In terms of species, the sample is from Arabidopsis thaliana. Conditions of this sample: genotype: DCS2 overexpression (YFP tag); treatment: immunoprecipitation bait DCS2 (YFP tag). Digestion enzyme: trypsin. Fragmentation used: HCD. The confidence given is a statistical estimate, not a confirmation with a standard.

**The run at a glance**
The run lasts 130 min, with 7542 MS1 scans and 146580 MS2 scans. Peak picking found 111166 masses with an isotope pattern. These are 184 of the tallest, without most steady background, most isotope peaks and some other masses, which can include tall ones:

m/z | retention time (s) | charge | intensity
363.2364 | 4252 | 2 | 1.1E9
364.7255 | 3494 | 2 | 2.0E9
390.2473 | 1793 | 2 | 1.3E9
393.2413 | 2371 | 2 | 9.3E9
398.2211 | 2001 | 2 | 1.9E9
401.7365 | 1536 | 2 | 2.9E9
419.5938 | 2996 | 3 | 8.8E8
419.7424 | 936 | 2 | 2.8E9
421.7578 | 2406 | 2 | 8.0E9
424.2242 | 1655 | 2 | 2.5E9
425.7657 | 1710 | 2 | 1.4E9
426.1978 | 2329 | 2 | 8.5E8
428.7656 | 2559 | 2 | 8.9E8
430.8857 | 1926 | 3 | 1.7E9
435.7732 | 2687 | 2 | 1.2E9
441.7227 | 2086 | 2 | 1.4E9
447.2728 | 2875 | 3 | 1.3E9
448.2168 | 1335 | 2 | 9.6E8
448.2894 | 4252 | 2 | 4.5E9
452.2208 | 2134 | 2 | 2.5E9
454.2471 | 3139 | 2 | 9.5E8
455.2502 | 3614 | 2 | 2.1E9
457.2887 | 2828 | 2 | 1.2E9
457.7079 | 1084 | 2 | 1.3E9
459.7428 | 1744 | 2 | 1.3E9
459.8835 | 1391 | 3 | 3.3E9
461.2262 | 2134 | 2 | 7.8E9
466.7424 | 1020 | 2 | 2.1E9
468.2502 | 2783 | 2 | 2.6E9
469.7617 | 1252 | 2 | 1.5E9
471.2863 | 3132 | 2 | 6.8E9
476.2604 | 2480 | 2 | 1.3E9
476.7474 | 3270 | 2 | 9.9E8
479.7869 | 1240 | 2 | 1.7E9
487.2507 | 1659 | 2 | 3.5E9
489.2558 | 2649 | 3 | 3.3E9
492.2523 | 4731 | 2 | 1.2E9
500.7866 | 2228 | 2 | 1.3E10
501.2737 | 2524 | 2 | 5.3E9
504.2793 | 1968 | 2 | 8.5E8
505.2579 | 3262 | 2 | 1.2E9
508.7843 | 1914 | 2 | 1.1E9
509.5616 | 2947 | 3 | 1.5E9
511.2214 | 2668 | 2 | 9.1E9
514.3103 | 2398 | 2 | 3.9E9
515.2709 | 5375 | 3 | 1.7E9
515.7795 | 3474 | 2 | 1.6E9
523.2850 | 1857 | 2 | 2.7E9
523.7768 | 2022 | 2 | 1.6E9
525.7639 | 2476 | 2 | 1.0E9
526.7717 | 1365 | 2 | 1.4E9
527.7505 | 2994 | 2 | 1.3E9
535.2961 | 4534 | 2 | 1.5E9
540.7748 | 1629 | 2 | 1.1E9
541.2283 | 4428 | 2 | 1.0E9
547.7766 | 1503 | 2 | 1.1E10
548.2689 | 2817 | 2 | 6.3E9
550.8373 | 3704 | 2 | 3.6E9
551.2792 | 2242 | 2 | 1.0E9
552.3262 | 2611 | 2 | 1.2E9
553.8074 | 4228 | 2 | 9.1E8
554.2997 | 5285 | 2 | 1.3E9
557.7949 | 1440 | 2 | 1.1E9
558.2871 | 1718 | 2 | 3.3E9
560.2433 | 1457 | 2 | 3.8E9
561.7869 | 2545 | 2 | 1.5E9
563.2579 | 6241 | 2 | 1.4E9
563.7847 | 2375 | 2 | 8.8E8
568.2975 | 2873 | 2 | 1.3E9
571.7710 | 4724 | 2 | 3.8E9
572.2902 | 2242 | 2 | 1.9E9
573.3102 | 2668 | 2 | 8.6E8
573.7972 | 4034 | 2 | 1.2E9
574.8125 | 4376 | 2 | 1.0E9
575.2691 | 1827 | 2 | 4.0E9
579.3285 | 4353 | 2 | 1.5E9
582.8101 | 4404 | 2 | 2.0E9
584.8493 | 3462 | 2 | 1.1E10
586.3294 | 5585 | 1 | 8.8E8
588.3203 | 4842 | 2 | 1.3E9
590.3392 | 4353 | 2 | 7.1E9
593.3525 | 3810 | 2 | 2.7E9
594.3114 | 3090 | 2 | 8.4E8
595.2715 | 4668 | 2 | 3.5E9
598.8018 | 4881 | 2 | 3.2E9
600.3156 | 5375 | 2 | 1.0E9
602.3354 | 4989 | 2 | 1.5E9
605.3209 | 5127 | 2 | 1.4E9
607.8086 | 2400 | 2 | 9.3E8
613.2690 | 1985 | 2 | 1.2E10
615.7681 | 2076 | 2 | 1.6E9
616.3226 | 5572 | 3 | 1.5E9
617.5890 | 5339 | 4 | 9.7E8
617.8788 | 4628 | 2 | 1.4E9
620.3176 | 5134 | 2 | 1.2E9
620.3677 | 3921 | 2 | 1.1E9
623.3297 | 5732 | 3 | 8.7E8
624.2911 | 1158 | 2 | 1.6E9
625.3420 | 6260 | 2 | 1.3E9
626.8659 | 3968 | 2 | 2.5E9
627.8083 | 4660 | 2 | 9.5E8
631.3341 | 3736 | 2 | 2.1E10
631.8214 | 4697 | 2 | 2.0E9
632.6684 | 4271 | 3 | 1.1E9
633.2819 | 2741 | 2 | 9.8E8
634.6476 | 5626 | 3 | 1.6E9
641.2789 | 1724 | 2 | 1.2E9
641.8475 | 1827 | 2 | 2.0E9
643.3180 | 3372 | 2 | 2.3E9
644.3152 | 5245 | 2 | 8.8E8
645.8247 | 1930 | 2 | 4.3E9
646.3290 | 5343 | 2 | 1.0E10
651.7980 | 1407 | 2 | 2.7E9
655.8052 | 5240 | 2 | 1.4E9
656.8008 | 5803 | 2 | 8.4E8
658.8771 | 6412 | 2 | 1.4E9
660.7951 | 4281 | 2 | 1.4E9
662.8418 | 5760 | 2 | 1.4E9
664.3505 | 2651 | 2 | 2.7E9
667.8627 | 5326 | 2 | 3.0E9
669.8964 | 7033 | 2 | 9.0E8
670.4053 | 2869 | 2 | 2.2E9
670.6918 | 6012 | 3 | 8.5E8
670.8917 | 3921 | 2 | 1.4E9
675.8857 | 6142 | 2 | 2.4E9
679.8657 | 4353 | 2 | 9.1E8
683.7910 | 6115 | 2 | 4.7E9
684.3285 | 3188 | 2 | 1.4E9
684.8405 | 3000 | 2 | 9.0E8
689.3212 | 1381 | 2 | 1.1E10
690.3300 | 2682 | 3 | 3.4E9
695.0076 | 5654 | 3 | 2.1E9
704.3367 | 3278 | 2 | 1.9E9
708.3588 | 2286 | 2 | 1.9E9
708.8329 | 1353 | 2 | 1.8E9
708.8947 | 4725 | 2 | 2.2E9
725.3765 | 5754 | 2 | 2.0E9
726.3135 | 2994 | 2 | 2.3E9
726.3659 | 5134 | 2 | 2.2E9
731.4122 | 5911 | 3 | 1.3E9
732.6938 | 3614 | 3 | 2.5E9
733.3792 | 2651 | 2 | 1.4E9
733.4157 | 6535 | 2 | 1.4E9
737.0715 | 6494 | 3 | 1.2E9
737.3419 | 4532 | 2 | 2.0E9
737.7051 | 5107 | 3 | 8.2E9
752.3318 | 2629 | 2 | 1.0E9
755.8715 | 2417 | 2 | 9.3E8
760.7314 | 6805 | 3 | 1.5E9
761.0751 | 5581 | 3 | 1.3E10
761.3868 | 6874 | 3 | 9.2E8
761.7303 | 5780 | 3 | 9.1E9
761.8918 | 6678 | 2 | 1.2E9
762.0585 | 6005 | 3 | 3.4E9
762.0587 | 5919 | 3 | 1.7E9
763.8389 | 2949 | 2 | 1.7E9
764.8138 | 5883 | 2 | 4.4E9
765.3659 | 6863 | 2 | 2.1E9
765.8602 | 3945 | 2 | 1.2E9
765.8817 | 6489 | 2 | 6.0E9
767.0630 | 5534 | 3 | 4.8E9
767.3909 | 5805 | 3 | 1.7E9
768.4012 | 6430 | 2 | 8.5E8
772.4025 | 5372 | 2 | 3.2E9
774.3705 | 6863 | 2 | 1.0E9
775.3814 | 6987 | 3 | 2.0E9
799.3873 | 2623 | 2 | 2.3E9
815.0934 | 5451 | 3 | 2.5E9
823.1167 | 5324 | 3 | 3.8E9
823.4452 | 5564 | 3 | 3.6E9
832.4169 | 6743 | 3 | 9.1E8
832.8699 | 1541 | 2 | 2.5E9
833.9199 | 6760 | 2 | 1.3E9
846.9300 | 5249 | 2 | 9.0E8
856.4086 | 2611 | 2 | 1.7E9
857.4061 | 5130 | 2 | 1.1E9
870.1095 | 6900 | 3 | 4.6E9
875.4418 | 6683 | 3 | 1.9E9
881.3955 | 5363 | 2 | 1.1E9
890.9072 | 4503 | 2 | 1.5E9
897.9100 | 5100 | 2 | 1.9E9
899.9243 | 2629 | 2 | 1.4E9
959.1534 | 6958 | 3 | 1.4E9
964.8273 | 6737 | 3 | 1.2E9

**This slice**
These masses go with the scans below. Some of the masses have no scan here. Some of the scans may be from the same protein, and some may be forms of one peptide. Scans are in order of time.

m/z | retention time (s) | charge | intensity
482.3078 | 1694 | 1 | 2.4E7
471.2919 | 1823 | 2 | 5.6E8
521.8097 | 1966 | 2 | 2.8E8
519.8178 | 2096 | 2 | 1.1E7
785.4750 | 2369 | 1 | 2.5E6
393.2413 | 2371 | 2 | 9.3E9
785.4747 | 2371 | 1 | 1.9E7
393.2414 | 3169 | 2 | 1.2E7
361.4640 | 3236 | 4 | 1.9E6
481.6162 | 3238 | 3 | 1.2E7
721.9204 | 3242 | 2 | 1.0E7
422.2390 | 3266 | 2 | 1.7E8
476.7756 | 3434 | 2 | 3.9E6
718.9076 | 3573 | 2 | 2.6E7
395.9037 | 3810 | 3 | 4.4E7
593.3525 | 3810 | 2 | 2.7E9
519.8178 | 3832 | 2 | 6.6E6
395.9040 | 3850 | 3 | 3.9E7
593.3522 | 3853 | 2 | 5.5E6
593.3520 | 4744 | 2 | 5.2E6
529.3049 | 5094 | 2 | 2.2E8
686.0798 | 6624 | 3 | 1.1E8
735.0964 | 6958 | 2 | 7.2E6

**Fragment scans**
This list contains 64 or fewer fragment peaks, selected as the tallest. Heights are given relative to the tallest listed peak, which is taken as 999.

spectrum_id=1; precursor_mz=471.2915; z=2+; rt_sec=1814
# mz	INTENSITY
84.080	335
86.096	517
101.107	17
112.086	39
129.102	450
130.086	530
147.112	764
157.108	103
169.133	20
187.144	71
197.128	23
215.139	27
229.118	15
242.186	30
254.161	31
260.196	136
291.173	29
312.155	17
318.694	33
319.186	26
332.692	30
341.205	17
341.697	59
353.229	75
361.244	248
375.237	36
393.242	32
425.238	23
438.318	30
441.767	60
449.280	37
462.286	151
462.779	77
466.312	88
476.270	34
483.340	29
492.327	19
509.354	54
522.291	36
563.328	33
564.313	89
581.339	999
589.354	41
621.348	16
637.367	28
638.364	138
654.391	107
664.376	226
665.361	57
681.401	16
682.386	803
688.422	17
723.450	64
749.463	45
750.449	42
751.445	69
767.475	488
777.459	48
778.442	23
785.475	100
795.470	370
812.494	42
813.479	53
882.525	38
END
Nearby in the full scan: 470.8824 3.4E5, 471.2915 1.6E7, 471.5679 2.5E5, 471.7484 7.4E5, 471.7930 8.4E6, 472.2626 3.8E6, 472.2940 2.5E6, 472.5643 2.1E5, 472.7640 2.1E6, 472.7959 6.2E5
Peaks accounted for: 147.112 = y1+, 260.196 = y2+, 361.244 = y3+, 476.270 = y4+, 589.354 = y5+, 688.422 = y6+, 785.475 = y7+, 393.242 = y7++, 254.161 = b2+, 353.229 = b3+, 466.312 = b4+, 581.339 = b5+, 291.173 = b5++, 682.386 = b6+, 341.697 = b6++, 795.470 = b7+, 129.102 = y1-H2O+, 130.086 = y1-NH3+, 242.186 = y2-H2O+, 563.328 = b5-H2O+, 564.313 = b5-NH3+, 664.376 = b6-H2O+, 665.361 = b6-NH3+, 332.692 = b6-H2O++, 777.459 = b7-H2O+, 778.442 = b7-NH3+, 438.318 = a4+, 654.391 = a6+, 767.475 = a7+, 462.286 = precursor-H2O++, 462.779 = precursor-NH3++, 169.133 = internal-PV-CO, 187.144 = internal-TL-CO, 197.128 = internal-PV, 215.139 = internal-TL, 229.118 = internal-LD, 425.238 = internal-PVLD, 84.080 = imm(K-NH3), 86.096 = imm(L/I), 101.107 = imm(K), 112.086 = imm(R-NH3)
Assignment: RPVLDTLK
Chance of being right: 99%

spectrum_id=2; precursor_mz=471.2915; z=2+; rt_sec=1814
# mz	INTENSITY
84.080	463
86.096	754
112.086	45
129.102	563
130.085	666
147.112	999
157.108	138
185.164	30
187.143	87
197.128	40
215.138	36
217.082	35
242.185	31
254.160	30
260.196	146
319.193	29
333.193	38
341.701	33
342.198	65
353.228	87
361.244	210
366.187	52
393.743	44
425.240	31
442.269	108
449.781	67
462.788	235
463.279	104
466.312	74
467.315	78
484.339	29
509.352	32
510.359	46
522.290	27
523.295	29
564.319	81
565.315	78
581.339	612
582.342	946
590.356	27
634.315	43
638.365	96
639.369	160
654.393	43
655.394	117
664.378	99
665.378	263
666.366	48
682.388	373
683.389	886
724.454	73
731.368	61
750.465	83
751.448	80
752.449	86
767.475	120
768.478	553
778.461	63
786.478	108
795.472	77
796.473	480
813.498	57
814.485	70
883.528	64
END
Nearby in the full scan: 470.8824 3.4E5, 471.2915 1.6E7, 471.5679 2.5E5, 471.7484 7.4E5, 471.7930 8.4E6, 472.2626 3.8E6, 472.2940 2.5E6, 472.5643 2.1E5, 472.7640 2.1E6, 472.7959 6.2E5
Same precursor as scan 1 and at about the same time. Shared peaks include that scan's b3+, b4+, b5+, b6+, b7+, y1+, y2+ and y3+.
Peaks accounted for: 147.112 = y1+, 260.196 = y2+, 361.244 = y3+, 254.160 = b2+, 353.228 = b3+, 466.312 = b4+, 581.339 = b5+, 682.388 = b6+, 795.472 = b7+, 129.102 = y1-H2O+, 130.085 = y1-NH3+, 242.185 = y2-H2O+, 664.378 = b6-H2O+, 654.393 = a6+, 767.475 = a7+, 187.143 = internal-TL-CO, 197.128 = internal-PV, 215.138 = internal-TL, 217.082 = internal-DT, 425.240 = internal-PVLD, 639.369 = internal-PVLDTL, 84.080 = imm(K-NH3), 86.096 = imm(L/I), 112.086 = imm(R-NH3)
Assignment: RPVLDTLK
Chance of being right: 99%

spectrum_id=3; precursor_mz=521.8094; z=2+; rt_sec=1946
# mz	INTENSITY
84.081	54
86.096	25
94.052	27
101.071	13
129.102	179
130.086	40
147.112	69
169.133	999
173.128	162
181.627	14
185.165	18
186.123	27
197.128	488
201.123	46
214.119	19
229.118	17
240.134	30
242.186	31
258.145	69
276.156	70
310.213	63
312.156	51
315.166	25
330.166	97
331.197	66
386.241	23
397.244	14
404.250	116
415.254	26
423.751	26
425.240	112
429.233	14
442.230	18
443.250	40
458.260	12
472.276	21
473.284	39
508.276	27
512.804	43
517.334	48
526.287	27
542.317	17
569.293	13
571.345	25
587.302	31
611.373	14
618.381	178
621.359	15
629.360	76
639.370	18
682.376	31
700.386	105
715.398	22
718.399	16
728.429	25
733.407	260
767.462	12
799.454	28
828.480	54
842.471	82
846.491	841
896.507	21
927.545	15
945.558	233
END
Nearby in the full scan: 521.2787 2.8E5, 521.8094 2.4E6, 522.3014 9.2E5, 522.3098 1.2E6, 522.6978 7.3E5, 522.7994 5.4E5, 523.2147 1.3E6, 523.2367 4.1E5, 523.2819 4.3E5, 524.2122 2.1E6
Peaks accounted for: 147.112 = y1+, 276.156 = y2+, 404.250 = y3+, 517.334 = y4+, 618.381 = y5+, 733.407 = y6+, 846.491 = y7+, 423.751 = y7++, 945.558 = y8+, 473.284 = y8++, 197.128 = b2+, 310.213 = b3+, 425.240 = b4+, 526.287 = b5+, 639.370 = b6+, 767.462 = b7+, 896.507 = b8+, 129.102 = y1-H2O+, 130.086 = y1-NH3+, 258.145 = y2-H2O+, 386.241 = y3-H2O+, 715.398 = y6-H2O+, 828.480 = y7-H2O+, 927.545 = y8-H2O+, 508.276 = b5-H2O+, 621.359 = b6-H2O+, 169.133 = a2+, 397.244 = a4+, 611.373 = a6+, 512.804 = precursor-H2O++, 201.123 = internal-LD-CO, 229.118 = internal-LD, 242.186 = internal-LK, 312.156 = internal-LDT-H2O, 330.166 = internal-LDT, 429.233 = internal-VLDT, 443.250 = internal-LDTL, 458.260 = internal-DTLK, 472.276 = internal-TLKE, 84.081 = imm(K-NH3), 86.096 = imm(L/I)
Assignment: PVLDTLKEK
Chance of being right: 99%

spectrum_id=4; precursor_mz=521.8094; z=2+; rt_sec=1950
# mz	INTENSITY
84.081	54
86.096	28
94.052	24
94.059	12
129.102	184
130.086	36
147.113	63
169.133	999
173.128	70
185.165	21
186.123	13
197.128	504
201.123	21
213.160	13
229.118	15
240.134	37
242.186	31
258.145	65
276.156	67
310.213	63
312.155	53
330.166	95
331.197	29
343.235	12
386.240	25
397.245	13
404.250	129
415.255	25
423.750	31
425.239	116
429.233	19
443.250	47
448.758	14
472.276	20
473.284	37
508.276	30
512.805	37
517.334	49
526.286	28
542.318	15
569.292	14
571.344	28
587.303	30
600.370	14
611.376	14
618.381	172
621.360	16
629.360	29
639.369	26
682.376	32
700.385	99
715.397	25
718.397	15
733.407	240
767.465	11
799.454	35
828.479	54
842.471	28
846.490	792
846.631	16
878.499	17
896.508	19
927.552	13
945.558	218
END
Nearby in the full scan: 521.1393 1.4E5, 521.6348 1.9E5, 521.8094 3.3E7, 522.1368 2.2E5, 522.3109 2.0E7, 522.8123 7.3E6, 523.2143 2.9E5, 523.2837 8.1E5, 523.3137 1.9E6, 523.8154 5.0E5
The same precursor as scan 3 and at about the same time. Shared peaks include scan 3's y3+, y4+, y5+, y6+, y7+, y7++, y8+ and y8++.
Peaks accounted for: 147.113 = y1+, 276.156 = y2+, 404.250 = y3+, 517.334 = y4+, 618.381 = y5+, 733.407 = y6+, 846.490 = y7+, 423.750 = y7++, 945.558 = y8+, 473.284 = y8++, 197.128 = b2+, 310.213 = b3+, 425.239 = b4+, 526.286 = b5+, 639.369 = b6+, 767.465 = b7+, 896.508 = b8+, 448.758 = b8++, 129.102 = y1-H2O+, 130.086 = y1-NH3+, 258.145 = y2-H2O+, 386.240 = y3-H2O+, 600.370 = y5-H2O+, 715.397 = y6-H2O+, 828.479 = y7-H2O+, 927.552 = y8-H2O+, 508.276 = b5-H2O+, 621.360 = b6-H2O+, 878.499 = b8-H2O+, 169.133 = a2+, 397.245 = a4+, 611.376 = a6+, 512.805 = precursor-H2O++, 185.165 = internal-VL-CO, 201.123 = internal-LD-CO, 213.160 = internal-VL, 229.118 = internal-LD, 242.186 = internal-LK, 312.155 = internal-LDT-H2O, 330.166 = internal-LDT, 343.235 = internal-TLK, 429.233 = internal-VLDT, 443.250 = internal-LDTL, 472.276 = internal-TLKE, 84.081 = imm(K-NH3), 86.096 = imm(L/I)
Assignment: PVLDTLKEK
Chance of being right: 99%

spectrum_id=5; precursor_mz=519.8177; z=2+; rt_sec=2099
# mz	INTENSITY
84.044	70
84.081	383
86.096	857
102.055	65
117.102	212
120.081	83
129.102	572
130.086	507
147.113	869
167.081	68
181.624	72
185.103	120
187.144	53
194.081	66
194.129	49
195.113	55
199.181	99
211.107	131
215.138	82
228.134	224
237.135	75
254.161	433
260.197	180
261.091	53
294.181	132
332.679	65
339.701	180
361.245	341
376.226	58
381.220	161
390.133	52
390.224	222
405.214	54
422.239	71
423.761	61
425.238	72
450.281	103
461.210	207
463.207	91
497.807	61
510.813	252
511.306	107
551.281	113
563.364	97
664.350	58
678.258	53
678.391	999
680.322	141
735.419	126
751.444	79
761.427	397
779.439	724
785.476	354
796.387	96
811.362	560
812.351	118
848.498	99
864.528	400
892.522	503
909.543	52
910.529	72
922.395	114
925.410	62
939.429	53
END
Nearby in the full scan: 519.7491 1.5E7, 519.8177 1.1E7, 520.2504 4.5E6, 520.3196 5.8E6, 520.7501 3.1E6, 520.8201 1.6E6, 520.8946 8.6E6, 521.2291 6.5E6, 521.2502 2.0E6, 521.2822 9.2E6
Against scan 1, this peptide measures about 97.05 Da heavier. Recurring here: that scan's y1+, y2+, y3+ and y7+. Shifted by that mass, divided by the ion's charge: scan 1's b3+ to 450.281 (b4+ here), b4+ to 563.364 (b5+ here), b5+ to 678.391 (b6+ here), b5++ to 339.701 (b6++ here), b6+ to 779.439 (b7+ here).
Peaks accounted for: 147.113 = y1+, 260.197 = y2+, 361.245 = y3+, 785.476 = y7+, 254.161 = b2+, 450.281 = b4+, 563.364 = b5+, 678.391 = b6+, 339.701 = b6++, 779.439 = b7+, 390.224 = b7++, 892.522 = b8+, 129.102 = y1-H2O+, 130.086 = y1-NH3+, 237.135 = b2-NH3+, 761.427 = b7-H2O+, 381.220 = b7-H2O++, 751.444 = a7+, 864.528 = a8+, 510.813 = precursor-H2O++, 511.306 = precursor-NH3++, 187.144 = internal-TL-CO, 215.138 = internal-TL, 425.238 = internal-PVLD, 84.081 = imm(K-NH3), 86.096 = imm(L/I)
Assignment: PRPVLDTLK
Chance of being right: 99%

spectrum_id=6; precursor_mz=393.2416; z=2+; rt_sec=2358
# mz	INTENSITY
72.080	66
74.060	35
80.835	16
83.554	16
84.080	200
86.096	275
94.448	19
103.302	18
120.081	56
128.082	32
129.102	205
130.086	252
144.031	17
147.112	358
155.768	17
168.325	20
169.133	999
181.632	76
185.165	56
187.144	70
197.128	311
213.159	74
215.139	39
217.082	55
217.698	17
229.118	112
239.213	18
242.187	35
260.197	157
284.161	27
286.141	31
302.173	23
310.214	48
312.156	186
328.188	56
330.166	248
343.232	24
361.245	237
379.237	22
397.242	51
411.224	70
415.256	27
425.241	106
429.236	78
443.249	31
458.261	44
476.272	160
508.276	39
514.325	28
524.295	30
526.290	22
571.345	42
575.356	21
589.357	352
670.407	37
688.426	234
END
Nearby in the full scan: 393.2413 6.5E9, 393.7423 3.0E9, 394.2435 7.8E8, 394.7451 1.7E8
Against scan 1, this peptide measures about 156.10 Da lighter. The peaks in common include scan 1's y1+, y2+, y3+, y4+, y5+ and y6+. Shifted by that mass: scan 1's b3+ to 197.128 (b2+ here), b4+ to 310.214 (b3+ here), b5+ to 425.241 (b4+ here), b6+ to 526.290 (b5+ here).
Peaks accounted for: 147.112 = y1+, 260.197 = y2+, 361.245 = y3+, 476.272 = y4+, 589.357 = y5+, 688.426 = y6+, 197.128 = b2+, 310.214 = b3+, 425.241 = b4+, 526.290 = b5+, 129.102 = y1-H2O+, 130.086 = y1-NH3+, 242.187 = y2-H2O+, 343.232 = y3-H2O+, 458.261 = y4-H2O+, 571.345 = y5-H2O+, 508.276 = b5-H2O+, 169.133 = a2+, 397.242 = a4+, 185.165 = internal-VL-CO, 187.144 = internal-TL-CO, 213.159 = internal-VL, 215.139 = internal-TL, 217.082 = internal-DT, 229.118 = internal-LD, 312.156 = internal-LDT-H2O, 328.188 = internal-VLD, 330.166 = internal-LDT, 429.236 = internal-VLDT, 443.249 = internal-LDTL, 72.080 = imm(V), 74.060 = imm(T), 84.080 = imm(K-NH3), 86.096 = imm(L/I)
Assignment: PVLDTLK
Chance of being right: 99%

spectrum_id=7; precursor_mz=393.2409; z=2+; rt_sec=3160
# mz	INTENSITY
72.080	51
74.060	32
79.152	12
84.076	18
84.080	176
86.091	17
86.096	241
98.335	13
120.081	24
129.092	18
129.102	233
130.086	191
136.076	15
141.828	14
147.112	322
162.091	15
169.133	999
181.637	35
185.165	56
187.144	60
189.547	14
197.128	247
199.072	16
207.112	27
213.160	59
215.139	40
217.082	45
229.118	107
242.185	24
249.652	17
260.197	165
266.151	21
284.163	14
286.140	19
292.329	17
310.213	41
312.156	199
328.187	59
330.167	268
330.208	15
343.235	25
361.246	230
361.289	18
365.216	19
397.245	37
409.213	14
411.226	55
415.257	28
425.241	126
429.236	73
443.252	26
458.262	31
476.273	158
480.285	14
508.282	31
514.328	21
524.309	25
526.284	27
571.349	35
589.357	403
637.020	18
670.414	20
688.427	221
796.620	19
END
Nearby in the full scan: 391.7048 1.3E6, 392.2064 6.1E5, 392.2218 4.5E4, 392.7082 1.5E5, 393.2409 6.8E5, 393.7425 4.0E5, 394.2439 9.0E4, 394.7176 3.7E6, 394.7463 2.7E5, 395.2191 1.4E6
Same precursor as scan 6, but 13 min later. Shared peaks include that scan's b4+, b5+, y1+, y2+, y3+, y4+, y5+ and y6+.
Peaks accounted for: 147.112 = y1+, 260.197 = y2+, 361.246 = y3+, 476.273 = y4+, 589.357 = y5+, 688.427 = y6+, 197.128 = b2+, 310.213 = b3+, 425.241 = b4+, 526.284 = b5+, 129.102 = y1-H2O+, 130.086 = y1-NH3+, 242.185 = y2-H2O+, 343.235 = y3-H2O+, 458.262 = y4-H2O+, 571.349 = y5-H2O+, 670.414 = y6-H2O+, 508.282 = b5-H2O+, 169.133 = a2+, 397.245 = a4+, 185.165 = internal-VL-CO, 187.144 = internal-TL-CO, 199.072 = internal-DT-H2O, 213.160 = internal-VL, 215.139 = internal-TL, 217.082 = internal-DT, 229.118 = internal-LD, 312.156 = internal-LDT-H2O, 328.187 = internal-VLD, 330.167 = internal-LDT, 429.236 = internal-VLDT, 443.252 = internal-LDTL, 72.080 = imm(V), 74.060 = imm(T), 84.080 = imm(K-NH3), 86.096 = imm(L/I)
Assignment: PVLDTLK
Chance of being right: 99%

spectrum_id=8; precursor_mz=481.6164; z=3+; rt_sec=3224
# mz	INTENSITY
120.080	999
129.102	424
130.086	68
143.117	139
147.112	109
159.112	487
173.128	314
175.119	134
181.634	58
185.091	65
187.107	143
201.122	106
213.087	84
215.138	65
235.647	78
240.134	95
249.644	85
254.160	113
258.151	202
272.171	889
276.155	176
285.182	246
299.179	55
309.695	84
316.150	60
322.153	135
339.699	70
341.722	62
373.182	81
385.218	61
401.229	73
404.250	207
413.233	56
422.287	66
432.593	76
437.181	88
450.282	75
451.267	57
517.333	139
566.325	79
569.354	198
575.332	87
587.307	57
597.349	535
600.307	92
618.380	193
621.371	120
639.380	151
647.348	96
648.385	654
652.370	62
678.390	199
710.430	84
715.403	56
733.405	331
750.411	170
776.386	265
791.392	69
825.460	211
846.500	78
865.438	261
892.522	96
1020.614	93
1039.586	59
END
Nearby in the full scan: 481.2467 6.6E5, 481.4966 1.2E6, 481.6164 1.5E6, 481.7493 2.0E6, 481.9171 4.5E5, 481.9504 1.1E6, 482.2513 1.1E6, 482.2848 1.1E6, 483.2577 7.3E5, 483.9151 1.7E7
Against scan 3, this peptide measures about 400.22 Da heavier. The peaks in common include that scan's y1+, y2+, y3+, y4+, y5+ and y6+. Moved by the same mass: that scan's b2+ to 597.349 (b5+ here), b3+ to 710.430 (b6+ here), b4+ to 825.460 (b7+ here), b6+ to 1039.586 (b9+ here).
Peaks accounted for: 147.112 = y1+, 276.155 = y2+, 404.250 = y3+, 517.333 = y4+, 618.380 = y5+, 309.695 = y5++, 733.405 = y6+, 648.385 = y11++, 432.593 = y11+++, 401.229 = b3+, 249.644 = b4++, 597.349 = b5+, 299.179 = b5++, 710.430 = b6+, 825.460 = b7+, 413.233 = b7++, 1039.586 = b9+, 129.102 = y1-H2O+, 130.086 = y1-NH3+, 715.403 = y6-H2O+, 639.380 = y11-H2O++, 569.354 = a5+, 215.138 = internal-TL, 254.160 = internal-PR, 450.282 = internal-PRPV, 678.390 = internal-PRPVLD, 120.080 = imm(F)
Assignment: FPRPVLDTLKEK
Chance of being right: 99%

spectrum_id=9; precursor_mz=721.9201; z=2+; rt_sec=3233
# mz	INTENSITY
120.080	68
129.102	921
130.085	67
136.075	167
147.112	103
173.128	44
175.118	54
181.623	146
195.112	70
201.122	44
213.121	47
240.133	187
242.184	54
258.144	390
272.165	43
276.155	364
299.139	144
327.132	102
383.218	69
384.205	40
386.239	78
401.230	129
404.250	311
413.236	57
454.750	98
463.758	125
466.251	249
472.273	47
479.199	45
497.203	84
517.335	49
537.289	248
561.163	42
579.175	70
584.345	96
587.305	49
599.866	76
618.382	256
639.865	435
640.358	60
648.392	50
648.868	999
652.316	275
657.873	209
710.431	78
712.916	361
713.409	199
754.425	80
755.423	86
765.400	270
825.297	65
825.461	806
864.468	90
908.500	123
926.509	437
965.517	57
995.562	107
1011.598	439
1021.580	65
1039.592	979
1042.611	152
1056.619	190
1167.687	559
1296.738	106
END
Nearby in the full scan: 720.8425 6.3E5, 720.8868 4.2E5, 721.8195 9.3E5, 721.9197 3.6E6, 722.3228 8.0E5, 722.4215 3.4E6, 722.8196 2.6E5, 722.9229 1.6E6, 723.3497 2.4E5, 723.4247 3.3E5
The same neutral mass as scan 8, in a different charge state and at about the same time. Shared peaks include scan 8's b7++, b9+, y1+, y2+, y3+, y4+, y5+ and y11++.
Peaks accounted for: 147.112 = y1+, 276.155 = y2+, 404.250 = y3+, 517.335 = y4+, 618.382 = y5+, 1042.611 = y9+, 599.866 = y10++, 648.392 = y11++, 401.230 = b3+, 710.431 = b6+, 825.461 = b7+, 413.236 = b7++, 926.509 = b8+, 463.758 = b8++, 1039.592 = b9+, 1167.687 = b10+, 584.345 = b10++, 1296.738 = b11+, 648.868 = b11++, 129.102 = y1-H2O+, 130.085 = y1-NH3+, 258.144 = y2-H2O+, 386.239 = y3-H2O+, 383.218 = b3-H2O+, 384.205 = b3-NH3+, 908.500 = b8-H2O+, 454.750 = b8-H2O++, 1021.580 = b9-H2O+, 639.865 = b11-H2O++, 640.358 = b11-NH3++, 1011.598 = a9+, 712.916 = precursor-H2O++, 713.409 = precursor-NH3++, 242.184 = internal-LK, 472.273 = internal-TLKE, 120.080 = imm(F)
Assignment: FPRPVLDTLKEK
Chance of being right: 99%

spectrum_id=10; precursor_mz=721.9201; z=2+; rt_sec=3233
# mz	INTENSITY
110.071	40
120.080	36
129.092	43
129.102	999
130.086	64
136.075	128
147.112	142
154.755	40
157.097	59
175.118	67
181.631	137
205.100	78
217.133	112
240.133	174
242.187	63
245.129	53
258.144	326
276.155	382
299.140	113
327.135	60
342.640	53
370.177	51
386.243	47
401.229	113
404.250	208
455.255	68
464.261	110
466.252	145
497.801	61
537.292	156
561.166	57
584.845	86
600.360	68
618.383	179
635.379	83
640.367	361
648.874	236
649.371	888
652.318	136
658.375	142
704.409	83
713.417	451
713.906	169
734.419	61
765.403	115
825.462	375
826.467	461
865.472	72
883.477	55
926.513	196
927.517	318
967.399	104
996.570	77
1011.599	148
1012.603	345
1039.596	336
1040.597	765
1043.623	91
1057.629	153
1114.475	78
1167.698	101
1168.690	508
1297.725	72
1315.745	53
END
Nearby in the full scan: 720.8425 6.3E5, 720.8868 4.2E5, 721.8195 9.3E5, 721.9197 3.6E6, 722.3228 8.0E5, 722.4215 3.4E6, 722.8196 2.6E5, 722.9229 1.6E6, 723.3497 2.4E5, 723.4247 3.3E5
Same precursor as scan 9 and at about the same time. The peaks in common include scan 9's b8+, b9+, b10+, b11++, y1+, y2+, y3+ and y5+.
Peaks accounted for: 147.112 = y1+, 276.155 = y2+, 404.250 = y3+, 618.383 = y5+, 245.129 = b2+, 401.229 = b3+, 825.462 = b7+, 926.513 = b8+, 1039.596 = b9+, 1167.698 = b10+, 648.874 = b11++, 129.102 = y1-H2O+, 130.086 = y1-NH3+, 258.144 = y2-H2O+, 386.243 = y3-H2O+, 217.133 = a2+, 1011.599 = a9+, 713.417 = precursor-NH3++, 120.080 = imm(F)
Assignment: FPRPVLDTLKEK
Chance of being right: 99%

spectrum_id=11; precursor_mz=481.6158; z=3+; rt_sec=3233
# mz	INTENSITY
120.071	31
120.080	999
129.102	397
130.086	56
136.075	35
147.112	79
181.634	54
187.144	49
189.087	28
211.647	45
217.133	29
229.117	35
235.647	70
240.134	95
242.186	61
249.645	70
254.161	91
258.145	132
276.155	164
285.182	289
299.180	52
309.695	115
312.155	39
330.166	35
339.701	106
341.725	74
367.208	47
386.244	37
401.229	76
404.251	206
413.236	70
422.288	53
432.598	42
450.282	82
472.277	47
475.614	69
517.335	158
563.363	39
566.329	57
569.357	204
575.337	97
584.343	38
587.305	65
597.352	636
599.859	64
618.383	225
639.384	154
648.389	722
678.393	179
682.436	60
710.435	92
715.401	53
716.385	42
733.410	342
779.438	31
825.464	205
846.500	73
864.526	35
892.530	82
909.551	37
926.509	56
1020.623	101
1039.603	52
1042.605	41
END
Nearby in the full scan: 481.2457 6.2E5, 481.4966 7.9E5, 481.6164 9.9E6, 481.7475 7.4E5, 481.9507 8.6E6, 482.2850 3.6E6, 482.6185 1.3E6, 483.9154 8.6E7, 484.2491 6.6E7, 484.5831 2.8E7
Same neutral mass as scan 9, at another charge and at about the same time. The peaks in common include scan 9's b10++, y1+, y2+, y3+, y4+, y5+, y10++ and y11++.
Peaks accounted for: 147.112 = y1+, 276.155 = y2+, 404.251 = y3+, 517.335 = y4+, 618.383 = y5+, 309.695 = y5++, 733.410 = y6+, 367.208 = y6++, 846.500 = y7+, 599.859 = y10++, 648.389 = y11++, 401.229 = b3+, 249.645 = b4++, 597.352 = b5+, 299.180 = b5++, 710.435 = b6+, 825.464 = b7+, 413.236 = b7++, 926.509 = b8+, 1039.603 = b9+, 584.343 = b10++, 129.102 = y1-H2O+, 130.086 = y1-NH3+, 258.145 = y2-H2O+, 386.244 = y3-H2O+, 715.401 = y6-H2O+, 716.385 = y6-NH3+, 639.384 = y11-H2O++, 217.133 = a2+, 569.357 = a5+, 682.436 = a6+, 475.614 = precursor-H2O+++, 229.117 = internal-LD, 242.186 = internal-LK, 254.161 = internal-PR, 312.155 = internal-LDT-H2O, 330.166 = internal-LDT, 450.282 = internal-PRPV, 472.277 = internal-TLKE, 563.363 = internal-PRPVL, 678.393 = internal-PRPVLD, 120.080 = imm(F)
Assignment: FPRPVLDTLKEK
Chance of being right: 99%

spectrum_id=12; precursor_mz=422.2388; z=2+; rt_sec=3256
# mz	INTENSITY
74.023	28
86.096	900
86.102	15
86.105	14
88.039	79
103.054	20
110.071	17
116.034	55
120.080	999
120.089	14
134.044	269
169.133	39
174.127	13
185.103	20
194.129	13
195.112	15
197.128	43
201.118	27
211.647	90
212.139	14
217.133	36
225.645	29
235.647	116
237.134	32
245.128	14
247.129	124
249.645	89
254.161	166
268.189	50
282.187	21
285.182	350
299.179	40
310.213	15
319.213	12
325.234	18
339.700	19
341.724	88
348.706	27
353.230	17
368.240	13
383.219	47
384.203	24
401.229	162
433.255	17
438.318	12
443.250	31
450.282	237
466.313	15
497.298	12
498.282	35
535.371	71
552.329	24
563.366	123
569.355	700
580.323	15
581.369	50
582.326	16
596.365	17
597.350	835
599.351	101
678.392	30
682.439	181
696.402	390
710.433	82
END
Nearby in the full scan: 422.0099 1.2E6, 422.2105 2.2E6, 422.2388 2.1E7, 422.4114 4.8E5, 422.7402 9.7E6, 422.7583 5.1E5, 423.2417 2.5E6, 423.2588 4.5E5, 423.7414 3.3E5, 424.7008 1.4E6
Compared with scan 11, this peptide measures about 599.36 Da lighter. Recurring here: scan 11's b3+, b4++, b5+, b5++ and b6+. Moved by the same mass, divided by the ion's charge: scan 11's y6+ to 134.044 (y1+ here), y11++ to 348.706 (y6++ here).
Peaks accounted for: 134.044 = y1+, 247.129 = y2+, 443.250 = y4+, 599.351 = y5+, 696.402 = y6+, 348.706 = y6++, 245.128 = b2+, 401.229 = b3+, 498.282 = b4+, 249.645 = b4++, 597.350 = b5+, 299.179 = b5++, 710.433 = b6+, 116.034 = y1-H2O+, 582.326 = y5-NH3+, 678.392 = y6-H2O+, 339.700 = y6-H2O++, 383.219 = b3-H2O+, 384.203 = b3-NH3+, 580.323 = b5-NH3+, 217.133 = a2+, 569.355 = a5+, 682.439 = a6+, 169.133 = internal-PV-CO, 197.128 = internal-PV, 254.161 = internal-PR, 310.213 = internal-PVL, 353.230 = internal-RPV, 450.282 = internal-PRPV, 466.313 = internal-RPVL, 563.366 = internal-PRPVL, 86.096 = imm(L/I), 88.039 = imm(D), 120.080 = imm(F)
Assignment: FPRPVLD
Chance of being right: 99%

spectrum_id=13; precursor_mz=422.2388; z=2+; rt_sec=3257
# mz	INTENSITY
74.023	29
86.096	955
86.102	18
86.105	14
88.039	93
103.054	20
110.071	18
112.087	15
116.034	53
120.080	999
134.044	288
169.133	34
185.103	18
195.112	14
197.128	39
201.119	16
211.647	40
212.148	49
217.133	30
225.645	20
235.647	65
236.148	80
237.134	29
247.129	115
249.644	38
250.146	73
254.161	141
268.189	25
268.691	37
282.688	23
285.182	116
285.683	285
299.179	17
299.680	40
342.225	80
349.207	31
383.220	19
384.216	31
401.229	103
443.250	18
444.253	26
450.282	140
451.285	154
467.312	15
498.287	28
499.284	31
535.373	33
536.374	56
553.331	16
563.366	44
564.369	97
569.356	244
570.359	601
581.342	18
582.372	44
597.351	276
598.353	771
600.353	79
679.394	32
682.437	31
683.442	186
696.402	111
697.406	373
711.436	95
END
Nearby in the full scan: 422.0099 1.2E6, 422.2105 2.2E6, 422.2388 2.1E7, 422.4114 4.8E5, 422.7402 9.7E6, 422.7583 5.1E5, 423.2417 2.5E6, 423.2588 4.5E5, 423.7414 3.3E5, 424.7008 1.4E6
Same precursor as scan 12 and at about the same time. Shared peaks include scan 12's b4+, b4++, b5+, b5++, y1+, y2+, y4+ and y6+.
Peaks accounted for: 134.044 = y1+, 247.129 = y2+, 443.250 = y4+, 696.402 = y6+, 401.229 = b3+, 498.287 = b4+, 249.644 = b4++, 597.351 = b5+, 299.179 = b5++, 116.034 = y1-H2O+, 581.342 = y5-H2O+, 383.220 = b3-H2O+, 217.133 = a2+, 569.356 = a5+, 169.133 = internal-PV-CO, 197.128 = internal-PV, 254.161 = internal-PR, 450.282 = internal-PRPV, 563.366 = internal-PRPVL, 86.096 = imm(L/I), 88.039 = imm(D), 112.087 = imm(R-NH3), 120.080 = imm(F)
Assignment: FPRPVLD
Chance of being right: 90%

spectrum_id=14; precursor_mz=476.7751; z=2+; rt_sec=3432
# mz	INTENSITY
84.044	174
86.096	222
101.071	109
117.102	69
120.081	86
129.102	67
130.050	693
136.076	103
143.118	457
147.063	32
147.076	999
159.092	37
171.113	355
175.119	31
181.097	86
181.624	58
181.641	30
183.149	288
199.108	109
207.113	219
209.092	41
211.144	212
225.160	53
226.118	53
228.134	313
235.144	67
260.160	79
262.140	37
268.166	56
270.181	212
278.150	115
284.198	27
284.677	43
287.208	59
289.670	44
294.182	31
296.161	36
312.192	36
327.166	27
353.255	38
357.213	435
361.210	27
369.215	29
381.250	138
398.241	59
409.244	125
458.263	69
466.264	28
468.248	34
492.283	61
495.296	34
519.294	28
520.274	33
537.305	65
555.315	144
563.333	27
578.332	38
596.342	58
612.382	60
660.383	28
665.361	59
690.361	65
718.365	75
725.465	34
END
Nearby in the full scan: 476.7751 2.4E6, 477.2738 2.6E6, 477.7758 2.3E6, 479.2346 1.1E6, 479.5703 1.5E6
Peaks accounted for: 147.076 = y1+, 260.160 = y2+, 357.213 = y3+, 458.263 = y4+, 555.315 = y5+, 171.113 = b2+, 270.181 = b3+, 398.241 = b4+, 495.296 = b5+, 596.342 = b6+, 130.050 = y1-NH3+, 537.305 = y5-H2O+, 665.361 = y6-H2O+, 578.332 = b6-H2O+, 143.118 = a2+, 181.097 = internal-PT-H2O, 183.149 = internal-PI-CO, 199.108 = internal-PT, 211.144 = internal-PI, 226.118 = internal-QP, 228.134 = internal-VQ, 278.150 = internal-PTP-H2O, 294.182 = internal-TPI-H2O, 296.161 = internal-PTP, 312.192 = internal-TPI, 327.166 = internal-QPT, 409.244 = internal-PTPI, 84.044 = imm(Q-NH3), 86.096 = imm(L/I), 101.071 = imm(Q)
Assignment: GIVQPTPIQ
Chance of being right: 99%

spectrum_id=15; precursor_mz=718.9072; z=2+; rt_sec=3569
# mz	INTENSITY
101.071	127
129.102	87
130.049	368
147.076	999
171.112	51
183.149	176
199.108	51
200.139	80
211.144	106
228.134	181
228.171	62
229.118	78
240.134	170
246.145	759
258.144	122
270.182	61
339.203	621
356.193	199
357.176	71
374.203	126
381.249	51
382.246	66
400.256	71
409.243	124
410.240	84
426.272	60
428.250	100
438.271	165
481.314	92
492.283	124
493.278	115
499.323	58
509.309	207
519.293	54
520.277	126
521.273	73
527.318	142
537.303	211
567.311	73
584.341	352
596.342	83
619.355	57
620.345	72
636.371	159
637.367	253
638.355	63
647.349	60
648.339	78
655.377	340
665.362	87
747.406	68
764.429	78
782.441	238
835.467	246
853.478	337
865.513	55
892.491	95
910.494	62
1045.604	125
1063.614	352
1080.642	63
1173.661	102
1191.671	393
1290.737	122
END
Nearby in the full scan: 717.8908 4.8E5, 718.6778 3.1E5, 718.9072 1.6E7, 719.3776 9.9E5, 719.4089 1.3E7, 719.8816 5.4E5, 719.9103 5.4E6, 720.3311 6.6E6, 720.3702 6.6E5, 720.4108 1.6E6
Peaks accounted for: 147.076 = y1+, 246.145 = y2+, 374.203 = y3+, 584.341 = y5+, 782.441 = y7+, 910.494 = y8+, 258.144 = b2+, 428.250 = b4+, 527.318 = b5+, 655.377 = b6+, 853.478 = b8+, 1063.614 = b10+, 1191.671 = b11+, 596.342 = b11++, 1290.737 = b12+, 130.049 = y1-NH3+, 228.134 = y2-H2O+, 229.118 = y2-NH3+, 356.193 = y3-H2O+, 357.176 = y3-NH3+, 567.311 = y5-NH3+, 764.429 = y7-H2O+, 892.491 = y8-H2O+, 240.134 = b2-H2O+, 410.240 = b4-H2O+, 509.309 = b5-H2O+, 637.367 = b6-H2O+, 638.355 = b6-NH3+, 835.467 = b8-H2O+, 1045.604 = b10-H2O+, 1173.661 = b11-H2O+, 400.256 = a4+, 499.323 = a5+, 171.112 = internal-GI, 183.149 = internal-PI-CO, 199.108 = internal-PT, 211.144 = internal-PI, 270.182 = internal-GIV, 339.203 = internal-PIQ, 409.243 = internal-PTPI, 438.271 = internal-IVQP, 537.303 = internal-PTPIQ, 636.371 = internal-PTPIQV, 101.071 = imm(Q)
Assignment: EKGIVQPTPIQVQ
Chance of being right: 99%

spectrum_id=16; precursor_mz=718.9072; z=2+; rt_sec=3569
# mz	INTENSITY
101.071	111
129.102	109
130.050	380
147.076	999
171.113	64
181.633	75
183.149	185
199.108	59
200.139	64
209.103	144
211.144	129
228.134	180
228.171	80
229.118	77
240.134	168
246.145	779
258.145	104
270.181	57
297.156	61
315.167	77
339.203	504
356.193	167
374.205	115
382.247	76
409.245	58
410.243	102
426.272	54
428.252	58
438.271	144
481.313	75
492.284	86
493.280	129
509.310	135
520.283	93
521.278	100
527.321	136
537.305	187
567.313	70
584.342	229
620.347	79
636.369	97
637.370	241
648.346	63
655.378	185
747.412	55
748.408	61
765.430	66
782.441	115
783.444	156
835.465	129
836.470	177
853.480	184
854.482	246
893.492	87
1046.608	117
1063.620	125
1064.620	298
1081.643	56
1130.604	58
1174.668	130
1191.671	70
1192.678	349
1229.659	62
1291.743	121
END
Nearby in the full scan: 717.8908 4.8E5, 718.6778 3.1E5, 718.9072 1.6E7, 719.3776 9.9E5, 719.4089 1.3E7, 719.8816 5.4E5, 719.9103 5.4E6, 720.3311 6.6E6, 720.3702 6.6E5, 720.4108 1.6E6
The same precursor as scan 15 and at about the same time. Recurring here: scan 15's b8+, b10+, b11+, y1+, y2+, y3+, y5+ and y7+.
Peaks accounted for: 147.076 = y1+, 246.145 = y2+, 374.205 = y3+, 584.342 = y5+, 782.441 = y7+, 258.145 = b2+, 315.167 = b3+, 428.252 = b4+, 527.321 = b5+, 655.378 = b6+, 853.480 = b8+, 1063.620 = b10+, 1191.671 = b11+, 130.050 = y1-NH3+, 228.134 = y2-H2O+, 229.118 = y2-NH3+, 356.193 = y3-H2O+, 567.313 = y5-NH3+, 240.134 = b2-H2O+, 297.156 = b3-H2O+, 410.243 = b4-H2O+, 509.310 = b5-H2O+, 637.370 = b6-H2O+, 835.465 = b8-H2O+, 171.113 = internal-GI, 183.149 = internal-PI-CO, 199.108 = internal-PT, 211.144 = internal-PI, 270.181 = internal-GIV, 339.203 = internal-PIQ, 409.245 = internal-PTPI, 438.271 = internal-IVQP, 537.305 = internal-PTPIQ, 636.369 = internal-PTPIQV, 101.071 = imm(Q)
Assignment: EKGIVQPTPIQVQ
Chance of being right: 99%

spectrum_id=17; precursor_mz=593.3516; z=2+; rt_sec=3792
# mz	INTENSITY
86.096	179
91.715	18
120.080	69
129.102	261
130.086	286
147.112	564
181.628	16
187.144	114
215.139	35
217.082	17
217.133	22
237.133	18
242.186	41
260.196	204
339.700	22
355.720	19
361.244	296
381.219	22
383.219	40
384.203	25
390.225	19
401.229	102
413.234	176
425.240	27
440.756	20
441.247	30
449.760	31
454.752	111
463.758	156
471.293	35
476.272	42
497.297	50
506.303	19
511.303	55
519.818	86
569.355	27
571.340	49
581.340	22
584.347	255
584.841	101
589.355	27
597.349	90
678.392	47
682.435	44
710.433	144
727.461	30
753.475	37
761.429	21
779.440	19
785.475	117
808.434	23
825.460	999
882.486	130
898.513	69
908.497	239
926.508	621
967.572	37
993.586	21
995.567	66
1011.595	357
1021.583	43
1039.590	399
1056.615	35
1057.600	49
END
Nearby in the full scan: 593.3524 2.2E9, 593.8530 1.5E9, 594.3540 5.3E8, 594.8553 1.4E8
Against scan 5, this peptide measures about 147.07 Da heavier. Shared peaks include that scan's y1+, y2+, y3+ and y7+. Moved by the same mass, divided by the ion's charge: that scan's b2+ to 401.229 (b3+ here), b4+ to 597.349 (b5+ here), b5+ to 710.433 (b6+ here), b6+ to 825.460 (b7+ here), b6++ to 413.234 (b7++ here).
Peaks accounted for: 147.112 = y1+, 260.196 = y2+, 361.244 = y3+, 476.272 = y4+, 589.355 = y5+, 785.475 = y7+, 471.293 = y8++, 519.818 = y9++, 401.229 = b3+, 597.349 = b5+, 710.433 = b6+, 355.720 = b6++, 825.460 = b7+, 413.234 = b7++, 926.508 = b8+, 463.758 = b8++, 1039.590 = b9+, 129.102 = y1-H2O+, 130.086 = y1-NH3+, 242.186 = y2-H2O+, 571.340 = y5-H2O+, 383.219 = b3-H2O+, 384.203 = b3-NH3+, 808.434 = b7-NH3+, 908.497 = b8-H2O+, 454.752 = b8-H2O++, 1021.583 = b9-H2O+, 217.133 = a2+, 569.355 = a5+, 682.435 = a6+, 898.513 = a8+, 1011.595 = a9+, 584.347 = precursor-H2O++, 584.841 = precursor-NH3++, 187.144 = internal-TL-CO, 215.139 = internal-TL, 217.082 = internal-DT, 425.240 = internal-PVLD, 678.392 = internal-PRPVLD, 86.096 = imm(L/I), 120.080 = imm(F)
Assignment: FPRPVLDTLK
Chance of being right: 99%

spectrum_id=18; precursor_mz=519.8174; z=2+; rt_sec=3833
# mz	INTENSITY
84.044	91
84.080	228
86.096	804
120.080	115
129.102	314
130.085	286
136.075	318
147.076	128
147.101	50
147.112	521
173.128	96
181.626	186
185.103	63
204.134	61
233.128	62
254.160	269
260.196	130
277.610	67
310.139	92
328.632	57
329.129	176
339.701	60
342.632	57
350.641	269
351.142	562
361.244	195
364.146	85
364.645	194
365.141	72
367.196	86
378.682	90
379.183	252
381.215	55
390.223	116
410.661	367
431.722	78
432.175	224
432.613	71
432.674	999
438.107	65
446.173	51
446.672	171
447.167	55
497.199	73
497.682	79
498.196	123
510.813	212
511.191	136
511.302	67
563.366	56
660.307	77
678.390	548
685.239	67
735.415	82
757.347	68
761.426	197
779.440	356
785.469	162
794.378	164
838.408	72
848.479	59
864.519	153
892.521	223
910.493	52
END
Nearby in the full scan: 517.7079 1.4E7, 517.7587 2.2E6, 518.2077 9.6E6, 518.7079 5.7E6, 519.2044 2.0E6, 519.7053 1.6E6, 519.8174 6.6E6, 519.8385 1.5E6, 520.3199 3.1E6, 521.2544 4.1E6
The same precursor as scan 5, but 29 min later. Recurring here: that scan's b6++, b7+, b7++, b8+, y1+, y2+, y3+ and y7+.
Peaks accounted for: 147.112 = y1+, 260.196 = y2+, 361.244 = y3+, 785.469 = y7+, 254.160 = b2+, 563.366 = b5+, 678.390 = b6+, 339.701 = b6++, 779.440 = b7+, 390.223 = b7++, 892.521 = b8+, 129.102 = y1-H2O+, 130.085 = y1-NH3+, 761.426 = b7-H2O+, 381.215 = b7-H2O++, 510.813 = precursor-H2O++, 511.302 = precursor-NH3++, 84.080 = imm(K-NH3), 86.096 = imm(L/I)
Assignment: PRPVLDTLK
Chance of being right: 98%

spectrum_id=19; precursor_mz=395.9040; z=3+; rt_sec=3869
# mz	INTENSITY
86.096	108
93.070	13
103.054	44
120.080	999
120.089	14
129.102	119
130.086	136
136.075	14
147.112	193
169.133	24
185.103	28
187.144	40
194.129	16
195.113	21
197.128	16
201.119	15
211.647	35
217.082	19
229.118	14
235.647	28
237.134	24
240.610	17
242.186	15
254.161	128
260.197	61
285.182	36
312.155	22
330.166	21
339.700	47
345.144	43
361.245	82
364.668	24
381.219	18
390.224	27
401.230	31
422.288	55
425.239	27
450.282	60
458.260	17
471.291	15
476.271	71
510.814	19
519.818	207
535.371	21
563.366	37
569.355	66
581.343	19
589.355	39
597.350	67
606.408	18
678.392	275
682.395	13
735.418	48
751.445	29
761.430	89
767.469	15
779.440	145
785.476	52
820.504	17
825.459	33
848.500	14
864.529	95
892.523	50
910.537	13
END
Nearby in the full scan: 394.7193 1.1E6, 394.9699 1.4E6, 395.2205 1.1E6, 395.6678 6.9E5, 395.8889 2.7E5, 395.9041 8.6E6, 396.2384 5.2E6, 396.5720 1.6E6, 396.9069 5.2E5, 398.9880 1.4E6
Same neutral mass as scan 17, at another charge. Recurring here: that scan's y1+, y2+, y3+, y4+, y5+, y7+, y8++ and y9++.
Peaks accounted for: 147.112 = y1+, 260.197 = y2+, 361.245 = y3+, 476.271 = y4+, 589.355 = y5+, 785.476 = y7+, 471.291 = y8++, 519.818 = y9++, 401.230 = b3+, 201.119 = b3++, 597.350 = b5+, 825.459 = b7+, 129.102 = y1-H2O+, 130.086 = y1-NH3+, 242.186 = y2-H2O+, 458.260 = y4-H2O+, 767.469 = y7-H2O+, 510.814 = y9-H2O++, 569.355 = a5+, 390.224 = precursor-NH3+++, 169.133 = internal-PV-CO, 197.128 = internal-PV, 217.082 = internal-DT, 229.118 = internal-LD, 254.161 = internal-PR, 312.155 = internal-LDT-H2O, 330.166 = internal-LDT, 425.239 = internal-PVLD, 450.282 = internal-PRPV, 563.366 = internal-PRPVL, 678.392 = internal-PRPVLD, 86.096 = imm(L/I), 120.080 = imm(F)
Assignment: FPRPVLDTLK
Chance of being right: 99%

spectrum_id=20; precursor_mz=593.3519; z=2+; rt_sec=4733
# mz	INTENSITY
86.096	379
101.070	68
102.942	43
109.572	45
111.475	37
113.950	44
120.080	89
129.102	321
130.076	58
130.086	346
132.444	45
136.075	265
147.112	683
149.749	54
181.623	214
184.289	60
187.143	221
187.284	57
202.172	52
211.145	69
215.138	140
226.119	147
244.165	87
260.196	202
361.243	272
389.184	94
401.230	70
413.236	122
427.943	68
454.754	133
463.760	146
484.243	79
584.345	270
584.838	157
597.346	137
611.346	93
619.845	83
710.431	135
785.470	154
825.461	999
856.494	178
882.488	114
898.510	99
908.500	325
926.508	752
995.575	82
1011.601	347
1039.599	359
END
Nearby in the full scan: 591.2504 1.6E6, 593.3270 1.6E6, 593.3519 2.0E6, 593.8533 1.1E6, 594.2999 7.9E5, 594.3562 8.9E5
The same precursor as scan 17, but 16 min later. Recurring here: that scan's b7++, b8+, b8++, b9+, y1+, y2+, y3+ and y7+.
Peaks accounted for: 147.112 = y1+, 260.196 = y2+, 361.243 = y3+, 785.470 = y7+, 401.230 = b3+, 597.346 = b5+, 710.431 = b6+, 825.461 = b7+, 413.236 = b7++, 926.508 = b8+, 463.760 = b8++, 1039.599 = b9+, 129.102 = y1-H2O+, 130.086 = y1-NH3+, 908.500 = b8-H2O+, 454.754 = b8-H2O++, 898.510 = a8+, 1011.601 = a9+, 584.345 = precursor-H2O++, 584.838 = precursor-NH3++, 187.143 = internal-TL-CO, 215.138 = internal-TL, 86.096 = imm(L/I), 120.080 = imm(F)
Assignment: FPRPVLDTLK
Chance of being right: 99%

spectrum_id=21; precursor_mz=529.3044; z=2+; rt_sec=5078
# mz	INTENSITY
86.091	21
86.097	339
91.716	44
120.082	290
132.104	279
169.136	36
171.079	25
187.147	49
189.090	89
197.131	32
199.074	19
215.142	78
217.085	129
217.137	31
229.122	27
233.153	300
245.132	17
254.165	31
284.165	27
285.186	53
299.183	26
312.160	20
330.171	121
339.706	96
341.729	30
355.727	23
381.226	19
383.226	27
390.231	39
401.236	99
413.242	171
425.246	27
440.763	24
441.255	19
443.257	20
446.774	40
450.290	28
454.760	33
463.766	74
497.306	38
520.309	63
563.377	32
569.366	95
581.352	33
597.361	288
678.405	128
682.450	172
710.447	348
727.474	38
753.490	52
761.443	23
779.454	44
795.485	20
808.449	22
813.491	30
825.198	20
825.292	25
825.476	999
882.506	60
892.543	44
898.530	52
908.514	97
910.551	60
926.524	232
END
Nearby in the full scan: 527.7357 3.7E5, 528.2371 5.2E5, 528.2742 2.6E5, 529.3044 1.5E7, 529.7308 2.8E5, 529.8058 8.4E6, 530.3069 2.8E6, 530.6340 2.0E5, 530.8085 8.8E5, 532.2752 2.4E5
Relative to scan 17, this peptide measures about 128.09 Da lighter. Shared peaks include that scan's b3+, b5+, b6+, b6++, b7+, b7++, b8+ and b8++. Shifted by that mass: that scan's y2+ to 132.104 (y1+ here), y3+ to 233.153 (y2+ here).
Peaks accounted for: 132.104 = y1+, 233.153 = y2+, 813.491 = y7+, 910.551 = y8+, 245.132 = b2+, 401.236 = b3+, 597.361 = b5+, 299.183 = b5++, 710.447 = b6+, 355.727 = b6++, 825.476 = b7+, 413.242 = b7++, 926.524 = b8+, 463.766 = b8++, 215.142 = y2-H2O+, 330.171 = y3-H2O+, 443.257 = y4-H2O+, 795.485 = y7-H2O+, 892.543 = y8-H2O+, 446.774 = y8-H2O++, 383.226 = b3-H2O+, 808.449 = b7-NH3+, 908.514 = b8-H2O+, 454.760 = b8-H2O++, 217.137 = a2+, 569.366 = a5+, 682.450 = a6+, 898.530 = a8+, 520.309 = precursor-H2O++, 169.136 = internal-PV-CO, 189.090 = internal-DT-CO, 197.131 = internal-PV, 199.074 = internal-DT-H2O, 217.085 = internal-DT, 229.122 = internal-LD, 254.165 = internal-PR, 425.246 = internal-PVLD, 450.290 = internal-PRPV, 563.377 = internal-PRPVL, 678.405 = internal-PRPVLD, 86.097 = imm(L/I), 120.082 = imm(F)
Assignment: FPRPVLDTL
Chance of being right: 99%

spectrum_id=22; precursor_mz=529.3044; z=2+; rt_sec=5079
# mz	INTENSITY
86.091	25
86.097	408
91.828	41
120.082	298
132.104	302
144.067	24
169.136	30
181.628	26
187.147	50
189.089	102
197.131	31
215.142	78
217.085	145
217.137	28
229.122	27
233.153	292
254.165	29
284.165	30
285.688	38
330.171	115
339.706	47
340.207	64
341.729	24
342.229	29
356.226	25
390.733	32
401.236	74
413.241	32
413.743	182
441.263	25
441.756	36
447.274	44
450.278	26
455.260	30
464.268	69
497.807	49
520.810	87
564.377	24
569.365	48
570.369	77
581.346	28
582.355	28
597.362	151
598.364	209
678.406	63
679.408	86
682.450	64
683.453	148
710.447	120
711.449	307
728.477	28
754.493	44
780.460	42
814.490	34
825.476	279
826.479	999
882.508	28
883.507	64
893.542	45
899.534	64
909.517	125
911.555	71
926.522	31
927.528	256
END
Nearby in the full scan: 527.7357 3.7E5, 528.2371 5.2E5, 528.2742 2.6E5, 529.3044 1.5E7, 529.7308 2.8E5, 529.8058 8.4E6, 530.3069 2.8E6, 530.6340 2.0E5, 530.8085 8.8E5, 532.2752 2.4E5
Same precursor as scan 21 and at about the same time. Shared peaks include that scan's b3+, b5+, b6+, b7+, b7++, b8+, y1+ and y2+.
Peaks accounted for: 132.104 = y1+, 233.153 = y2+, 401.236 = b3+, 597.362 = b5+, 710.447 = b6+, 825.476 = b7+, 413.241 = b7++, 926.522 = b8+, 215.142 = y2-H2O+, 330.171 = y3-H2O+, 217.137 = a2+, 569.365 = a5+, 682.450 = a6+, 678.406 = internal-PRPVLD, 86.097 = imm(L/I), 120.082 = imm(F)
Assignment: FPRPVLDTL
Chance of being right: 98%

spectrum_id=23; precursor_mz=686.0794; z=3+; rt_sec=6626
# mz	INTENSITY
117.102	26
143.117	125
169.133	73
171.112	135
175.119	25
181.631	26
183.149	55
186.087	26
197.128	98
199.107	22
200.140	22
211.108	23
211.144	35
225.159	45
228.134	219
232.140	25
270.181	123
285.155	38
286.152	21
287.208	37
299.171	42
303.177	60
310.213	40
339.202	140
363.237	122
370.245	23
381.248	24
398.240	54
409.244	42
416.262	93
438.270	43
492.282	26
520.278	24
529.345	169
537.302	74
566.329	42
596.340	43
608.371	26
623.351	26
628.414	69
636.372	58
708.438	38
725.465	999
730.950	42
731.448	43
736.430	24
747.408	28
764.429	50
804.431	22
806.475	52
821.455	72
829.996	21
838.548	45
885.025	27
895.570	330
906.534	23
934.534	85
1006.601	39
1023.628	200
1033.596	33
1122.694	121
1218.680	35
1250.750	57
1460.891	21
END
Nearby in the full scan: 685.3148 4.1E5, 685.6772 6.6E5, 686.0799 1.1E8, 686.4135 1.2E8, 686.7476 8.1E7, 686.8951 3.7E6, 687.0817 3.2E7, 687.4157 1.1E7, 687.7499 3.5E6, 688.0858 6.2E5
Relative to scan 14, this peptide measures about 1103.68 Da heavier. The peaks in common include that scan's b2+, b3+, b4+ and b6+. Shifted by that mass: scan 14's y1+ to 1250.750 (y12+ here), y3+ to 1460.891 (y14+ here).
Peaks accounted for: 175.119 = y1+, 232.140 = y2+, 303.177 = y3+, 416.262 = y4+, 529.345 = y5+, 628.414 = y6+, 725.465 = y7+, 363.237 = y7++, 838.548 = y8+, 895.570 = y9+, 1023.628 = y10+, 1122.694 = y11+, 1250.750 = y12+, 1460.891 = y14+, 730.950 = y14++, 829.996 = y16++, 171.112 = b2+, 270.181 = b3+, 398.240 = b4+, 596.340 = b6+, 806.475 = b8+, 934.534 = b9+, 1033.596 = b10+, 1218.680 = b12+, 286.152 = y3-NH3+, 708.438 = y7-NH3+, 1006.601 = y10-NH3+, 885.025 = y17-H2O++, 143.117 = a2+, 370.245 = a4+, 906.534 = a9+, 169.133 = internal-PV-CO, 183.149 = internal-PI-CO, 186.087 = internal-QG, 197.128 = internal-PV, 199.107 = internal-PT, 200.140 = internal-VQ-CO, 211.144 = internal-PI, 228.134 = internal-VQ, 285.155 = internal-VQG, 299.171 = internal-QGL, 310.213 = internal-LPV, 339.202 = internal-PIQ, 409.244 = internal-PTPI, 438.270 = internal-IVQP, 537.302 = internal-PTPIQ, 566.329 = internal-PIQVQ, 623.351 = internal-PIQVQG, 636.372 = internal-PTPIQV, 731.448 = y14++ 13C
Assignment: GIVQPTPIQVQGLPVILAGR
Chance of being right: 99%

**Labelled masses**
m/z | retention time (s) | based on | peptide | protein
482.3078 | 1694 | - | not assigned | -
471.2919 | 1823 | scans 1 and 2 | RPVLDTLK | RH35
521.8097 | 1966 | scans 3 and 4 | PVLDTLKEK | RH35
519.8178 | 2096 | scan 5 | PRPVLDTLK | RH35
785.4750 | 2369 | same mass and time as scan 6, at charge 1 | PVLDTLK | RH35
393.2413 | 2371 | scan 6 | PVLDTLK | RH35
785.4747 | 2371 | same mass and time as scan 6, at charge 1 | PVLDTLK | RH35
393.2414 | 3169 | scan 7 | PVLDTLK | RH35
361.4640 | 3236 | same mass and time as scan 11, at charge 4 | FPRPVLDTLKEK | RH35
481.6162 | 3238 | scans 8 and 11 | FPRPVLDTLKEK | RH35
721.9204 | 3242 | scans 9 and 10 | FPRPVLDTLKEK | RH35
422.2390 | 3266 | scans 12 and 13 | FPRPVLD | RH35
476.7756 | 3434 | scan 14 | GIVQPTPIQ | RH35
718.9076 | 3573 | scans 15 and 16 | EKGIVQPTPIQVQ | RH35
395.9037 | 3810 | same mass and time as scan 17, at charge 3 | FPRPVLDTLK | RH35
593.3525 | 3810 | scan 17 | FPRPVLDTLK | RH35
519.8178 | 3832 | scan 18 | PRPVLDTLK | RH35
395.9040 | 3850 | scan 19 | FPRPVLDTLK | RH35
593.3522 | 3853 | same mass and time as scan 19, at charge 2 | FPRPVLDTLK | RH35
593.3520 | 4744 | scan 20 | FPRPVLDTLK | RH35
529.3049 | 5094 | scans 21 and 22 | FPRPVLDTL | RH35
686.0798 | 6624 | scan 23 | GIVQPTPIQVQGLPVILAGR | RH35
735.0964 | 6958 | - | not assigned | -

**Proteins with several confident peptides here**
- Scans 1, 2, 3, 4, 5, 6, 7, 8, 9, 10, 11, 12, 13, 14, 15, 16, 17, 18, 19, 20, 21, 22 and 23: 11 peptides of DEAD-box ATP-dependent RNA helicase 35 (RH35, Q9LU46). These scans cover residues 153-184 of its 591 residues.